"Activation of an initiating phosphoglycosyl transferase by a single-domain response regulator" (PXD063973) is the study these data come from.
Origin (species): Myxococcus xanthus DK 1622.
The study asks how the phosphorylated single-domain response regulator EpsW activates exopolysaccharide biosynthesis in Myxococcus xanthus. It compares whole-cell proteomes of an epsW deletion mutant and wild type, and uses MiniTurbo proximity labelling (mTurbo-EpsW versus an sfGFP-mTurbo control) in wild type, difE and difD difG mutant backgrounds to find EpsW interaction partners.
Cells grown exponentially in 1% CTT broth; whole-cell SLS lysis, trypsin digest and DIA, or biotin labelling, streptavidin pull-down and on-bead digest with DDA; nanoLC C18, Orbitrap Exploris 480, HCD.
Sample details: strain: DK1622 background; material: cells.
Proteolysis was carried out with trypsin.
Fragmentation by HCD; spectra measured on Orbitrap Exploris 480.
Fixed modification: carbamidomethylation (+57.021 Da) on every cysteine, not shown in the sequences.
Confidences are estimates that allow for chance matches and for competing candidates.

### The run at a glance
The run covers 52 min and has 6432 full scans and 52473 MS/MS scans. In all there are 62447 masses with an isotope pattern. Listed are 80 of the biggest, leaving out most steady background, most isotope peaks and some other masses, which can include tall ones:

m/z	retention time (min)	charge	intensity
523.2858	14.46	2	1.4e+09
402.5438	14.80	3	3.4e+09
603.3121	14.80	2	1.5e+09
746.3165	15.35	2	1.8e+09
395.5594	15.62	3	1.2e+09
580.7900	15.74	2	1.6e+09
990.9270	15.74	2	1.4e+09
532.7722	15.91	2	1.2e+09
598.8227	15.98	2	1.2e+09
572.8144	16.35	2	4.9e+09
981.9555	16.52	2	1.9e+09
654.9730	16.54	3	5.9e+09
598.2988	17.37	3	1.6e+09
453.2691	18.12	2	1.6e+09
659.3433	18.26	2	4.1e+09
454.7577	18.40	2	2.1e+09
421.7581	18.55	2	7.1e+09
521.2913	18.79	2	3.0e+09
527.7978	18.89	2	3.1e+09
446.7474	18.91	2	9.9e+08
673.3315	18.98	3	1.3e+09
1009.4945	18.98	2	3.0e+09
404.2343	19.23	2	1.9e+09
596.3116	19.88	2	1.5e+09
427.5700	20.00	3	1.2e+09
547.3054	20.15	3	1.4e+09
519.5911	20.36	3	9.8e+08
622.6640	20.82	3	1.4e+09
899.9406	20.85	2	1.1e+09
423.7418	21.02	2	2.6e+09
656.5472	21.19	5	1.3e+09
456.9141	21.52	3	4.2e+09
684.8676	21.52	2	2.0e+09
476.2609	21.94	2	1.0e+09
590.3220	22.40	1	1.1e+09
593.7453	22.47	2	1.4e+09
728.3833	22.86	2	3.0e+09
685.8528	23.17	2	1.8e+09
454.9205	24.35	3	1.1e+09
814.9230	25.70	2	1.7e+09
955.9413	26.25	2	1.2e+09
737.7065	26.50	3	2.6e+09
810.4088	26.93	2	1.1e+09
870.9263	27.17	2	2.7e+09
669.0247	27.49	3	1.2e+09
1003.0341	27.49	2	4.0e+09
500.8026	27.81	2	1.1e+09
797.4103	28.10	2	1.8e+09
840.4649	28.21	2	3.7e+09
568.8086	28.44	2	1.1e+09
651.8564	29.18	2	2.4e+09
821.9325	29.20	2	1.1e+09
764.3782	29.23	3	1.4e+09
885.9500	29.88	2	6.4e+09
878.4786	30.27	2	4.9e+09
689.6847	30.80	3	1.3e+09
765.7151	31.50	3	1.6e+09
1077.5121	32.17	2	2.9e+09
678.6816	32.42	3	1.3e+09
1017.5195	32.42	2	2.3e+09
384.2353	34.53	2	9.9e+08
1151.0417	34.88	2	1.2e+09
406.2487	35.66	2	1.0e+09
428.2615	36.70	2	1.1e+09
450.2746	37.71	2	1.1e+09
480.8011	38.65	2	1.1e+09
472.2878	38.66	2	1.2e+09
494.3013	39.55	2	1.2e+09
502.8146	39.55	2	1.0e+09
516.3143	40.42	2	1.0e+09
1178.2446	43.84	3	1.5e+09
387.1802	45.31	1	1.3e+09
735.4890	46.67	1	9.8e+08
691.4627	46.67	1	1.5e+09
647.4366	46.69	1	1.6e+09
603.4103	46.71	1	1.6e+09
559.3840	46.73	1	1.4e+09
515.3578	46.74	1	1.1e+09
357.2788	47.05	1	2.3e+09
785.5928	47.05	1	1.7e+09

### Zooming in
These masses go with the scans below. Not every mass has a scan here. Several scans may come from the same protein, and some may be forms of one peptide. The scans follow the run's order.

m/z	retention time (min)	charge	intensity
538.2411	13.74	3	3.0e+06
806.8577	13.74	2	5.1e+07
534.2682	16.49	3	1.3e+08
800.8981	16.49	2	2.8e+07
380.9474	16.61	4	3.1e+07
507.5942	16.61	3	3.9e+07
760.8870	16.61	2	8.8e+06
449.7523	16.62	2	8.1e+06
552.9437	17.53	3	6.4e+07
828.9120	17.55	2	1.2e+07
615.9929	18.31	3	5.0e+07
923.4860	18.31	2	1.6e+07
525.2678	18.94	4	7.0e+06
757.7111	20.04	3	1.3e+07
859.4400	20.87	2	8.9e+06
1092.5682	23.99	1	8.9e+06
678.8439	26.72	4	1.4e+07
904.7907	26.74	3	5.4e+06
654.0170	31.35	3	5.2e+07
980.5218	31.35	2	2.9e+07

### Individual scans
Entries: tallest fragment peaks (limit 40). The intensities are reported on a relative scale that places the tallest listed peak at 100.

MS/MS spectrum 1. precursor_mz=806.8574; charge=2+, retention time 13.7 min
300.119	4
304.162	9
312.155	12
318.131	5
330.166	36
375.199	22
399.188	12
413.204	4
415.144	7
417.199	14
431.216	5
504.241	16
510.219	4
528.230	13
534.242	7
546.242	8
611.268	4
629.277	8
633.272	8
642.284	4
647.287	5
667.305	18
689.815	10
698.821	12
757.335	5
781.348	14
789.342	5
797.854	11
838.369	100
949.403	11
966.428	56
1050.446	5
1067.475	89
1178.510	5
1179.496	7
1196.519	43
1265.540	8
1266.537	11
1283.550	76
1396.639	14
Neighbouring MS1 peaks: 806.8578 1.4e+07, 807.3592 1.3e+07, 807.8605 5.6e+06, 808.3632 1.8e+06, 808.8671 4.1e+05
Marked peaks: 300.119 (internal-SET-H2O), 304.162 (y2), 312.155 (b3-H2O), 318.131 (internal-SET), 330.166 (b3), 375.199 (y3), 399.188 (b4-H2O), 417.199 (b4), 431.216 (internal-LSET), 504.241 (y4), 528.230 (b5-H2O), 534.242 (y9^2+), 546.242 (b5), 629.277 (b6-H2O), 633.272 (y11-H2O^2+), 642.284 (y11^2+), 647.287 (b6), 667.305 (y5), 689.815 (y12-H2O^2+), 698.821 (y12^2+), 757.335 (b7-H2O), 781.348 (y6), 797.854 (precursor-H2O^2+), 838.369 (y7), 949.403 (y8-NH3), 966.428 (y8), 1050.446 (y9-NH3), 1067.475 (y9), 1178.510 (y10-H2O), 1179.496 (y10-NH3), 1196.519 (y10), 1265.540 (y11-H2O), 1266.537 (y11-H2O M+1), 1283.550 (y11), 1396.639 (y12)
First choice: SELSETQGNYEAER [99%]

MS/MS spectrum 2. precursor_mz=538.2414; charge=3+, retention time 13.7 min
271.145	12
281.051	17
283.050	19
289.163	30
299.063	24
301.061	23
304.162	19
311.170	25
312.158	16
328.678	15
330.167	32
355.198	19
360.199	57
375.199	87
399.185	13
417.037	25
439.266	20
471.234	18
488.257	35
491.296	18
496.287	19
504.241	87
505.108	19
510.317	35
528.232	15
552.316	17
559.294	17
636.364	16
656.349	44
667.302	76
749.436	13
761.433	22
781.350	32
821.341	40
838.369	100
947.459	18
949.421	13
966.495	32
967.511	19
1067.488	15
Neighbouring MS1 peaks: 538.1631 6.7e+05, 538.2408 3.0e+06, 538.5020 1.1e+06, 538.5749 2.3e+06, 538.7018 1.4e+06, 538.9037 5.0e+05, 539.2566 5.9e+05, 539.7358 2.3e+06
The same neutral mass as scan 1, at another charge and at about the same time. The peaks in common include scan 1's b3, y2, y3, y4, y5, y6, y7 and y9.
Marked peaks: 304.162 (y2), 312.158 (b3-H2O), 330.167 (b3), 375.199 (y3), 399.185 (b4-H2O), 504.241 (y4), 528.232 (b5-H2O), 667.302 (y5), 781.350 (y6), 821.341 (y7-NH3), 838.369 (y7), 1067.488 (y9)
First choice: SELSETQGNYEAER [99%]

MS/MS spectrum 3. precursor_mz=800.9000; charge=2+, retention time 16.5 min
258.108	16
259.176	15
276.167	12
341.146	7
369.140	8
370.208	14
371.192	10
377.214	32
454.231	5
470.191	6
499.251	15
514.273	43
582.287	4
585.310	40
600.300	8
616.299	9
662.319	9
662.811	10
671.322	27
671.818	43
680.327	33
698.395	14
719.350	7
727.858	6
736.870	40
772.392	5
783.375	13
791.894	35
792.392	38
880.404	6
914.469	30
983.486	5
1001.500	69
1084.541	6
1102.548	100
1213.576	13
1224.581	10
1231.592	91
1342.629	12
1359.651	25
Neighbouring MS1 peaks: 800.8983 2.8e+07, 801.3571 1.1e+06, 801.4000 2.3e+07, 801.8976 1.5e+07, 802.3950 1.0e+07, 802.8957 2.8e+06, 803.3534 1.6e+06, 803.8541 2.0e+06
Marked peaks: 258.108 (internal-QE), 276.167 (y2), 370.208 (b4), 371.192 (internal-LQE), 377.214 (y3), 499.251 (b5), 514.273 (y4), 582.287 (b6-H2O), 585.310 (y5), 600.300 (b6), 616.299 (y11^2+), 671.322 (y12-H2O^2+), 671.818 (y12-NH3^2+), 680.327 (y12^2+), 698.395 (y6), 727.858 (y13-H2O^2+), 736.870 (y13^2+), 772.392 (y14^2+), 791.894 (precursor-H2O^2+), 792.392 (precursor-NH3^2+), 914.469 (y8), 983.486 (y9-H2O), 1001.500 (y9), 1084.541 (y10-H2O), 1102.548 (y10), 1213.576 (y11-H2O), 1224.581 (b12), 1231.592 (y11), 1342.629 (y12-NH3), 1359.651 (y12)
First choice: GALQETSDTLAHTTR [99%]

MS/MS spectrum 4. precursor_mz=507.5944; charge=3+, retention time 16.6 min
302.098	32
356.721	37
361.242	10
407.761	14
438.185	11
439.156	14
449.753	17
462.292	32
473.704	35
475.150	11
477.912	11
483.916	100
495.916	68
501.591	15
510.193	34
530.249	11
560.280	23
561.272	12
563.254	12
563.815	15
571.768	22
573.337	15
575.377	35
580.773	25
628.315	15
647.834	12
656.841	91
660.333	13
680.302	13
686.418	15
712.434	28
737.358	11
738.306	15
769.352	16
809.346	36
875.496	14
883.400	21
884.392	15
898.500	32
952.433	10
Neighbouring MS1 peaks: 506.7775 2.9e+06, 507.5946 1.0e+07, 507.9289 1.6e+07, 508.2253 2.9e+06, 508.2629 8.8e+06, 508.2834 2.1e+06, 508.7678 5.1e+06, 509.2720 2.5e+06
Marked peaks: 302.098 (internal-GED), 356.721 (y6^2+), 361.242 (y3), 439.156 (internal-HGED), 449.753 (y8^2+), 462.292 (y4), 473.704 (b9^2+), 483.916 (y13^3+), 501.591 (precursor-H2O^3+), 510.193 (b5), 530.249 (b10^2+), 563.815 (y10^2+), 571.768 (b11-H2O^2+), 575.377 (y5), 580.773 (b11^2+), 647.834 (y12-H2O^2+), 656.841 (y12^2+), 680.302 (b7), 712.434 (y6), 809.346 (b8), 898.500 (y8)
First choice: AHGEDLGEHLTLTK [99%]

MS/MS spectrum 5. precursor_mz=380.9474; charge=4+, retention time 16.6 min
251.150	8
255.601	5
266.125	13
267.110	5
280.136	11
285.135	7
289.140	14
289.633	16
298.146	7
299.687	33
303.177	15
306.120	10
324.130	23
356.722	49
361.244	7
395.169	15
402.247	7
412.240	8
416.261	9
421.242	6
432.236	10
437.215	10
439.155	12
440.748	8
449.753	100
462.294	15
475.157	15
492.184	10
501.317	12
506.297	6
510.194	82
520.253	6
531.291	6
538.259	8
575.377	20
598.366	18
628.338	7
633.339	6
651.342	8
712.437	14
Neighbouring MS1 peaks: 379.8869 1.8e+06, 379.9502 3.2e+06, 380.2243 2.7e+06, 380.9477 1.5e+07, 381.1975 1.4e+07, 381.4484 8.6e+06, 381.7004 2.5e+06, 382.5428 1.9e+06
The same neutral mass as scan 4, in a different charge state and at about the same time. Shared peaks include that scan's b5, y3, y4, y5, y6, y6^2+ and y8^2+.
Marked peaks: 251.150 (internal-HL), 255.601 (b5^2+), 266.125 (b3), 267.110 (internal-EH), 306.120 (internal-HGE-H2O), 324.130 (internal-HGE), 356.722 (y6^2+), 361.244 (y3), 395.169 (b4), 412.240 (y7-H2O^2+), 421.242 (y7^2+), 437.215 (internal-LGEH), 439.155 (internal-HGED), 440.748 (y8-H2O^2+), 449.753 (y8^2+), 462.294 (y4), 492.184 (b5-H2O), 506.297 (y9^2+), 510.194 (b5), 575.377 (y5), 712.437 (y6)
First choice: AHGEDLGEHLTLTK [99%]

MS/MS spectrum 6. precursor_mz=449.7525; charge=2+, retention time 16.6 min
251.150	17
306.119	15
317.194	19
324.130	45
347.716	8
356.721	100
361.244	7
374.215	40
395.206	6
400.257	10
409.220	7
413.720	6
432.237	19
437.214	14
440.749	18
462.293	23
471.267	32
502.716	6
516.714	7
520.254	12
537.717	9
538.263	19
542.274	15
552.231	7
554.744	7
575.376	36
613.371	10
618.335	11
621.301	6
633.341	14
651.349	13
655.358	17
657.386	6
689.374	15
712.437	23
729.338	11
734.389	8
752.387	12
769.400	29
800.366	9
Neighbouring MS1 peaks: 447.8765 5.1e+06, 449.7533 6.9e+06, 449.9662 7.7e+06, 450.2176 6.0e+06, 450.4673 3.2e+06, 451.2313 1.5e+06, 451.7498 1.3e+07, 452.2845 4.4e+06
Against scan 5, the neutral mass is about 622.27 Da lighter. The two peak together, so the shorter may have broken off the longer in the ion source. Shared peaks include scan 5's y3, y4, y5, y6 and y6^2+.
Marked peaks: 251.150 (internal-HL), 306.119 (b3-H2O), 324.130 (b3), 347.716 (y6-H2O^2+), 356.721 (y6^2+), 361.244 (y3), 409.220 (a4), 437.214 (b4), 440.749 (precursor-H2O^2+), 462.293 (y4), 520.254 (b5-H2O), 538.263 (b5), 575.376 (y5), 633.341 (b6-H2O), 651.349 (b6), 712.437 (y6), 734.389 (b7-H2O), 752.387 (b7)
First choice: GEHLTLTK [99%]

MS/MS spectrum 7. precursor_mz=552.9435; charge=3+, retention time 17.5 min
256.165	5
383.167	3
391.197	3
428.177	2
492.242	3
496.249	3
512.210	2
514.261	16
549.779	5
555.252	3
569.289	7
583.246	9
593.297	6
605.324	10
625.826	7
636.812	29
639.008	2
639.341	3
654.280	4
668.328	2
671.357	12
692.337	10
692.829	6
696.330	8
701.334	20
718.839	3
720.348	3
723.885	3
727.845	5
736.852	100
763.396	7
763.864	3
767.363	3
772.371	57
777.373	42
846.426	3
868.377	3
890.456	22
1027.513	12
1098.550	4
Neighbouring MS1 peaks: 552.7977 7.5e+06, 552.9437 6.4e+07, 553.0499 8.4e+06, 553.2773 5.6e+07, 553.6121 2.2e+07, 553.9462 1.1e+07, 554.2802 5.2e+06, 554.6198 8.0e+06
Marked peaks: 256.165 (b3), 383.167 (internal-SSAH), 391.197 (y3), 492.242 (y4), 514.261 (y9^2+), 549.779 (y10^2+), 593.297 (y11^2+), 605.324 (y5), 636.812 (y12^2+), 668.328 (b14-H2O^2+), 701.334 (y13^2+), 720.348 (y6), 727.845 (y14-H2O^2+), 736.852 (y14^2+), 767.363 (b8), 772.371 (y15^2+), 777.373 (y7), 890.456 (y8), 1027.513 (y9), 1098.550 (y10)
First choice: LAAESSAHIGDLTSER [99%]

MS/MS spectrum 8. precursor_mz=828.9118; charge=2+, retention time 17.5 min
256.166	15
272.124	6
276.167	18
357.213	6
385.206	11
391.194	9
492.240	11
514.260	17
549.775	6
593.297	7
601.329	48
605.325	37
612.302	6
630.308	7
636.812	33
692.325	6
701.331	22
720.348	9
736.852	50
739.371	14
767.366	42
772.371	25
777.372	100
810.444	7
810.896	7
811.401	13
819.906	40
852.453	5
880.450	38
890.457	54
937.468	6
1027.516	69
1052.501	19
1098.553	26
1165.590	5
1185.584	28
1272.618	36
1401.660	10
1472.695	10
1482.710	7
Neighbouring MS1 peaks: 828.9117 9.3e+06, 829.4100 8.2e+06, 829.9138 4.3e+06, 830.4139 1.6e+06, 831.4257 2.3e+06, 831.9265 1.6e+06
The same neutral mass as scan 7, at another charge and at about the same time. The peaks in common include that scan's y9^2+, y10, y10^2+, y11^2+, y12^2+, y13^2+, y14^2+ and y15^2+.
Marked peaks: 256.166 (b3), 272.124 (internal-AAE), 357.213 (a4), 385.206 (b4), 391.194 (y3), 492.240 (y4), 514.260 (y9^2+), 549.775 (y10^2+), 593.297 (y11^2+), 605.325 (y5), 612.302 (b7-H2O), 630.308 (b7), 636.812 (y12^2+), 692.325 (y13-H2O^2+), 701.331 (y13^2+), 720.348 (y6), 736.852 (y14^2+), 739.371 (a8), 767.366 (b8), 772.371 (y15^2+), 777.372 (y7), 819.906 (precursor-H2O^2+), 852.453 (a9), 880.450 (b9), 890.457 (y8), 937.468 (b10), 1027.516 (y9), 1052.501 (b11), 1098.553 (y10), 1165.590 (b12), 1185.584 (y11), 1272.618 (y12), 1401.660 (y13), 1472.695 (y14), 1482.710 (b15)
First choice: LAAESSAHIGDLTSER [99%]

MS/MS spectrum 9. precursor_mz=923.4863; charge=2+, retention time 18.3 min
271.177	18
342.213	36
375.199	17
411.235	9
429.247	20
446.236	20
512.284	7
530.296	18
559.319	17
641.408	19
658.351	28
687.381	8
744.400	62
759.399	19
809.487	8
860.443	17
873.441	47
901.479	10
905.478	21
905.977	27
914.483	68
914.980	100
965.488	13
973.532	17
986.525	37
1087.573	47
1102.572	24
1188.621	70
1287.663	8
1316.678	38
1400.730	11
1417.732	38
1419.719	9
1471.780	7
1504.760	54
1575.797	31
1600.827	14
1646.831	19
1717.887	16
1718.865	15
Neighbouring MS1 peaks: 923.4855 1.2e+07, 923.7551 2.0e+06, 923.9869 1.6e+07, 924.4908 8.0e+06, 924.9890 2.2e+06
Marked peaks: 271.177 (b3), 342.213 (b4), 375.199 (y3), 411.235 (b5-H2O), 429.247 (b5), 446.236 (y4), 512.284 (b6-H2O), 530.296 (b6), 559.319 (y5), 658.351 (b7), 687.381 (y6), 744.400 (y7), 759.399 (b8), 860.443 (b9), 873.441 (y8), 914.483 (precursor-H2O^2+), 914.980 (precursor-NH3^2+), 973.532 (b10), 986.525 (y9), 1087.573 (y10), 1102.572 (b11), 1188.621 (y11), 1287.663 (b13), 1316.678 (y12), 1400.730 (b14), 1417.732 (y13), 1471.780 (b15), 1504.760 (y14), 1575.797 (y15), 1600.827 (b16), 1646.831 (y16)
First choice: KAAASTQTTLEGQLAEAR [99%]

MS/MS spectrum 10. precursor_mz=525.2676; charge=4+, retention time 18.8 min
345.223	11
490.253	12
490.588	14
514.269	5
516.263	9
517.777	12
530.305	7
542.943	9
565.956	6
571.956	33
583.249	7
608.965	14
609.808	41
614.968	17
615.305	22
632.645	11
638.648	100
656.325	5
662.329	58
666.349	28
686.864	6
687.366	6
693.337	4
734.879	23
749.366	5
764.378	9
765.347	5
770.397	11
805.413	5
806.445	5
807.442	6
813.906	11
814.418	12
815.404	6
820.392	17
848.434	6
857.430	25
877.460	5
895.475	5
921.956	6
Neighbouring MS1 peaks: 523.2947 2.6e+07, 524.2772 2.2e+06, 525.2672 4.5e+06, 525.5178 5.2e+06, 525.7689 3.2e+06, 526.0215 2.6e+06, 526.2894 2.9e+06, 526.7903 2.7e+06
Against scan 8, this peptide measures about 441.23 Da heavier. Shifted by that mass, divided by the ion's charge: that scan's y9^2+ to 734.879 (y13^2+ here), y10^2+ to 770.397 (y14^2+ here), y11^2+ to 813.906 (y15^2+ here), y12^2+ to 857.430 (y16^2+ here), y13^2+ to 921.956 (y17^2+ here).
Marked peaks: 345.223 (y3), 490.253 (y13^3+), 490.588 (y13^3+ M+1), 542.943 (y15^3+), 571.956 (y16^3+), 609.808 (y11^2+), 614.968 (y17^3+), 615.305 (y17^3+ M+1), 638.648 (y18^3+), 662.329 (y19^3+), 666.349 (y12^2+), 734.879 (y13^2+), 749.366 (b8-H2O), 770.397 (y14^2+), 813.906 (y15^2+), 814.418 (y7-H2O), 815.404 (y7-NH3), 848.434 (y16-H2O^2+), 857.430 (y16^2+), 921.956 (y17^2+)
First choice: LAAESSAHIGDLTSERDGLR [99%]

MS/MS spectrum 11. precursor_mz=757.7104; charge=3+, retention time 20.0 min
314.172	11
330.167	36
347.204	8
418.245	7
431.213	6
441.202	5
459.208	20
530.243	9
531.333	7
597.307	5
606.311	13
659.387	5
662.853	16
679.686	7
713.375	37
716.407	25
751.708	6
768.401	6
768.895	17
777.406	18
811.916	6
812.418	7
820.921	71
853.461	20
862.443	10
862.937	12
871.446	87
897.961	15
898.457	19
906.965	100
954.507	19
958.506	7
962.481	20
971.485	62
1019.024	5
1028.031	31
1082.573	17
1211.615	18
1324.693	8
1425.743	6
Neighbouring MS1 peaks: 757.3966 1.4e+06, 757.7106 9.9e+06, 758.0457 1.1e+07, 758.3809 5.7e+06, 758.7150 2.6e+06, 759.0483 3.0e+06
Marked peaks: 314.172 (internal-LEA), 330.167 (b3), 347.204 (y3), 418.245 (y4), 431.213 (a4), 441.202 (b4-H2O), 459.208 (b4), 530.243 (b5), 597.307 (y11-H2O^2+), 606.311 (y11^2+), 659.387 (y6), 662.853 (y12^2+), 713.375 (y13^2+), 716.407 (y7), 751.708 (precursor-H2O^3+), 768.401 (y14-H2O^2+), 768.895 (y14-NH3^2+), 777.406 (y14^2+), 811.916 (y15-H2O^2+), 812.418 (y15-NH3^2+), 820.921 (y15^2+), 853.461 (y8), 862.443 (y16-H2O^2+), 862.937 (y16-NH3^2+), 871.446 (y16^2+), 897.961 (y17-H2O^2+), 898.457 (y17-NH3^2+), 906.965 (y17^2+), 954.507 (y9), 962.481 (y18-H2O^2+), 971.485 (y18^2+), 1019.024 (y19-H2O^2+), 1028.031 (y19^2+), 1082.573 (y10), 1211.615 (y11), 1324.693 (y12), 1425.743 (y13)
First choice: SELEATSQTLEQTHGQLAATR [99%]

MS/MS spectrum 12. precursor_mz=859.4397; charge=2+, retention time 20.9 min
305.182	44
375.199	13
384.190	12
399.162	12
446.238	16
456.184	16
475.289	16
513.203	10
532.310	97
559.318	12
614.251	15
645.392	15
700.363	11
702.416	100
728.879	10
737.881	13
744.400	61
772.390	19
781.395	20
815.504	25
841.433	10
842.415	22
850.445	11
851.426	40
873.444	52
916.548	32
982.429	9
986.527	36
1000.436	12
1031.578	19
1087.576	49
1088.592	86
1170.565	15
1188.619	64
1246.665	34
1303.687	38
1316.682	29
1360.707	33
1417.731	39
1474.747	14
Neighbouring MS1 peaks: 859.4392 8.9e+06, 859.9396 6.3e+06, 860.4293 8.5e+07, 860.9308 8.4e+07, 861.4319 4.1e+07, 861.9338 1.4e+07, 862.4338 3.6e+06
Against scan 9, this peptide measures about 128.09 Da lighter. Shared peaks include that scan's y5, y7, y8, y9, y10, y11, y12 and y13.
Marked peaks: 375.199 (y3), 384.190 (b5-H2O), 446.238 (y4), 559.318 (y5), 700.363 (y13-H2O^2+), 744.400 (y7), 873.444 (y8), 986.527 (y9), 1087.576 (y10), 1188.619 (y11), 1316.682 (y12), 1417.731 (y13)
First choice: AAASTQTTLEGQLAEAR [99%]
Probable second peptide in the scan: GTSGGGGGTGDTIGIGGIGTK, 2+, precursor 860.43. Ions: 305.182 (y3), 475.289 (y5), 532.310 (y6), 645.392 (y7), 702.416 (y8), 815.504 (y9), 916.548 (y10), 1031.578 (y11), 1088.592 (y12), 1246.665 (y14), 1303.687 (y15), 1360.707 (y16), 1474.747 (y18)

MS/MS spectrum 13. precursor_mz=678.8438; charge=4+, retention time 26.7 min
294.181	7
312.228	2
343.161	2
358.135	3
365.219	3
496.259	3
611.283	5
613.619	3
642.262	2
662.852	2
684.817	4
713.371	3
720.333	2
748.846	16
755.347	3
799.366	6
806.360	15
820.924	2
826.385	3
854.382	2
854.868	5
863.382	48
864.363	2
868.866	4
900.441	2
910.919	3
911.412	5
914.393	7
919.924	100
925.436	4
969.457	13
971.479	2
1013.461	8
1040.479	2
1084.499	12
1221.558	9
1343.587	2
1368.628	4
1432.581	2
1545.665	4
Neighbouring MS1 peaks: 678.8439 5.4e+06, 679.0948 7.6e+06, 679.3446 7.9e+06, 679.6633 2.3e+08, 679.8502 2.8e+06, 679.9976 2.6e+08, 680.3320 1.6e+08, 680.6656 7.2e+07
Against scan 11, this peptide measures about 441.24 Da heavier. Shared peaks include that scan's y12^2+, y13^2+ and y15^2+. Moved by the same mass: scan 11's b4 to 900.441 (b8 here), b5 to 971.479 (b9 here).
Marked peaks: 662.852 (y12^2+), 713.371 (y13^2+), 820.924 (y15^2+), 900.441 (b8), 971.479 (b9)
First choice: DGLRSELEATSQTLEQTHGQLAATR [60%]
Probable second peptide in the scan: VVINDGAFHAVDSSEMAFK, 3+, precursor 679.66. Ions: 294.181 (y2), 312.228 (b3), 365.219 (y3), 496.259 (y4), 799.366 (y7), 914.393 (y8), 1013.461 (y9), 1084.499 (y10), 1221.558 (y11), 1368.628 (y12)

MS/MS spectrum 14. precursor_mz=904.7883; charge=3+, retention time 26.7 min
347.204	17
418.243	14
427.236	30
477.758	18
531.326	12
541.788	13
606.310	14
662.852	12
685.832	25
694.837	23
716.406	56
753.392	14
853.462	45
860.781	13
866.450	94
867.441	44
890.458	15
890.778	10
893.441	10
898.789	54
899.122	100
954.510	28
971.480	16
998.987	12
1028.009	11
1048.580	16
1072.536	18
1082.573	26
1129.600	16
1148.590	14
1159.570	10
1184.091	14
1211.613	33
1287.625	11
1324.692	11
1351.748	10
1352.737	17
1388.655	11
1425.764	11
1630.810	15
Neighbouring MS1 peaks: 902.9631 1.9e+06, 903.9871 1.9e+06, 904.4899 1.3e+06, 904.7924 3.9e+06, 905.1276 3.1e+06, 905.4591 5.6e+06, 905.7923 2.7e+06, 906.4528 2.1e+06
Compared with scan 11, this peptide measures about 441.23 Da heavier. The peaks in common include that scan's y8, y9, y10, y11, y11^2+, y12, y12^2+ and y13. Moved by the same mass: scan 11's b5 to 971.480 (b9 here).
Marked peaks: 347.204 (y3), 418.243 (y4), 427.236 (y8^2+), 477.758 (y9^2+), 531.326 (y5), 541.788 (y10^2+), 606.310 (y11^2+), 662.852 (y12^2+), 685.832 (b13-H2O^2+), 694.837 (b13^2+), 716.406 (y7), 753.392 (b7-H2O), 853.462 (y8), 866.450 (y24^3+), 898.789 (precursor-H2O^3+), 899.122 (precursor-NH3^3+), 954.510 (y9), 971.480 (b9), 998.987 (b18^2+), 1072.536 (b10), 1082.573 (y10), 1159.570 (b11), 1211.613 (y11), 1287.625 (b12), 1324.692 (y12), 1388.655 (b13), 1425.764 (y13), 1630.810 (b15)
First choice: DGLRSELEATSQTLEQTHGQLAATR [99%]

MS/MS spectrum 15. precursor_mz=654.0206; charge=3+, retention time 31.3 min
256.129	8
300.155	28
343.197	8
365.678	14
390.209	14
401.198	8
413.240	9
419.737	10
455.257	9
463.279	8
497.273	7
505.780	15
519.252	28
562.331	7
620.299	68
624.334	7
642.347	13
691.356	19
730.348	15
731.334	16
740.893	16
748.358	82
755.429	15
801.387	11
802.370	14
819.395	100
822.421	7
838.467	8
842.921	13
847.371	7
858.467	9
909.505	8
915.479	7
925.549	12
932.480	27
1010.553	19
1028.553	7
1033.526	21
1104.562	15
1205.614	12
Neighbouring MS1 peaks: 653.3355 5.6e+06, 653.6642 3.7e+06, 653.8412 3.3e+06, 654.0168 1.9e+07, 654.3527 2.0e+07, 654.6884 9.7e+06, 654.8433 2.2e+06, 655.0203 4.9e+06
Marked peaks: 300.155 (b3), 343.197 (internal-LTQ), 365.678 (y6-H2O^2+), 390.209 (y3), 401.198 (y7-H2O^2+), 413.240 (b4), 519.252 (y4), 620.299 (y5), 624.334 (b6-H2O), 642.347 (b6), 730.348 (y6-H2O), 731.334 (y6-NH3), 748.358 (y6), 755.429 (b7), 801.387 (y7-H2O), 802.370 (y7-NH3), 819.395 (y7), 838.467 (b8-H2O), 909.505 (b9-H2O), 932.480 (y8), 1010.553 (b10-H2O), 1028.553 (b10), 1033.526 (y9), 1104.562 (y10), 1205.614 (y11)
First choice: VAELTQLTATLAQTENTR [90%]

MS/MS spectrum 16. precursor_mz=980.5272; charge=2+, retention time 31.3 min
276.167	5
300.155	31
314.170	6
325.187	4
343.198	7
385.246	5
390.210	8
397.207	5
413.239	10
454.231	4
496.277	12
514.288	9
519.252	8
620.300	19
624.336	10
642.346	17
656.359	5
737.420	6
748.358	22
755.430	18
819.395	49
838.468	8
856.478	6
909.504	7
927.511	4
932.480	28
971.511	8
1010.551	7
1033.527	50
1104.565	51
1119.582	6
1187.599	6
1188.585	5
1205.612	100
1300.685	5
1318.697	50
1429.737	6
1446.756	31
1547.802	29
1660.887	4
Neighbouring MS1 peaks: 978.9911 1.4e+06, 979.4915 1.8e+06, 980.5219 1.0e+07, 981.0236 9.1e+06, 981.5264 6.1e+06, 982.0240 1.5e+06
Same neutral mass as scan 15, at another charge and at about the same time. Shared peaks include that scan's y4, y5, y6, y7, y8, y9, y10 and y11.
Marked peaks: 276.167 (y2), 300.155 (b3), 314.170 (internal-AEL), 325.187 (internal-LTQ-H2O), 343.198 (internal-LTQ), 385.246 (a4), 390.210 (y3), 413.239 (b4), 496.277 (b5-H2O), 514.288 (b5), 519.252 (y4), 620.300 (y5), 624.336 (b6-H2O), 642.346 (b6), 737.420 (b7-H2O), 748.358 (y6), 755.430 (b7), 819.395 (y7), 838.468 (b8-H2O), 856.478 (b8), 909.504 (b9-H2O), 927.511 (b9), 932.480 (y8), 971.511 (precursor-H2O^2+), 1010.551 (b10-H2O), 1033.527 (y9), 1104.565 (y10), 1187.599 (y11-H2O), 1188.585 (y11-NH3), 1205.612 (y11), 1300.685 (y12-H2O), 1318.697 (y12), 1429.737 (y13-NH3), 1446.756 (y13), 1547.802 (y14), 1660.887 (y15)
First choice: VAELTQLTATLAQTENTR [90%]

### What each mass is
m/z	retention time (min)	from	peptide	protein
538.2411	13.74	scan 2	SELSETQGNYEAER	aglZ
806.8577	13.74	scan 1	SELSETQGNYEAER	aglZ
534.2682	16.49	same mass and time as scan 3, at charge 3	GALQETSDTLAHTTR	aglZ
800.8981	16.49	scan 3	GALQETSDTLAHTTR	aglZ
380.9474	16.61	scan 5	AHGEDLGEHLTLTK	aglZ
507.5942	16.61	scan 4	AHGEDLGEHLTLTK	aglZ
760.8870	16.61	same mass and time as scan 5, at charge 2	AHGEDLGEHLTLTK	aglZ
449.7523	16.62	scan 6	GEHLTLTK	aglZ
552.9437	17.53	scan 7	LAAESSAHIGDLTSER	aglZ
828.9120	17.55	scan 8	LAAESSAHIGDLTSER	aglZ
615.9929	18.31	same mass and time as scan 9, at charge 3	KAAASTQTTLEGQLAEAR	aglZ
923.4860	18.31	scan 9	KAAASTQTTLEGQLAEAR	aglZ
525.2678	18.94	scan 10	LAAESSAHIGDLTSERDGLR	aglZ
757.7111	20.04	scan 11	SELEATSQTLEQTHGQLAATR	aglZ
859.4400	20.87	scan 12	AAASTQTTLEGQLAEAR	aglZ
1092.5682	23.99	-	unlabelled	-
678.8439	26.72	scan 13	DGLRSELEATSQTLEQTHGQLAATR (uncertain)	aglZ, if the peptide is right
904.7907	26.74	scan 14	DGLRSELEATSQTLEQTHGQLAATR	aglZ
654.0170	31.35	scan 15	VAELTQLTATLAQTENTR	aglZ
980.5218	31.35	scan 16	VAELTQLTATLAQTENTR	aglZ

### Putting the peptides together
- Scans 1, 2, 3, 4, 5, 6, 7, 8, 9, 10, 11, 12, 14, 15 and 16: 11 peptides of Adventurous-gliding motility protein Z (aglZ, Q1D823). These scans cover residues 808-822, 854-867, 873-913, 928-959 and 966-983 of its 1395 residues. Scan 13 may belong here too.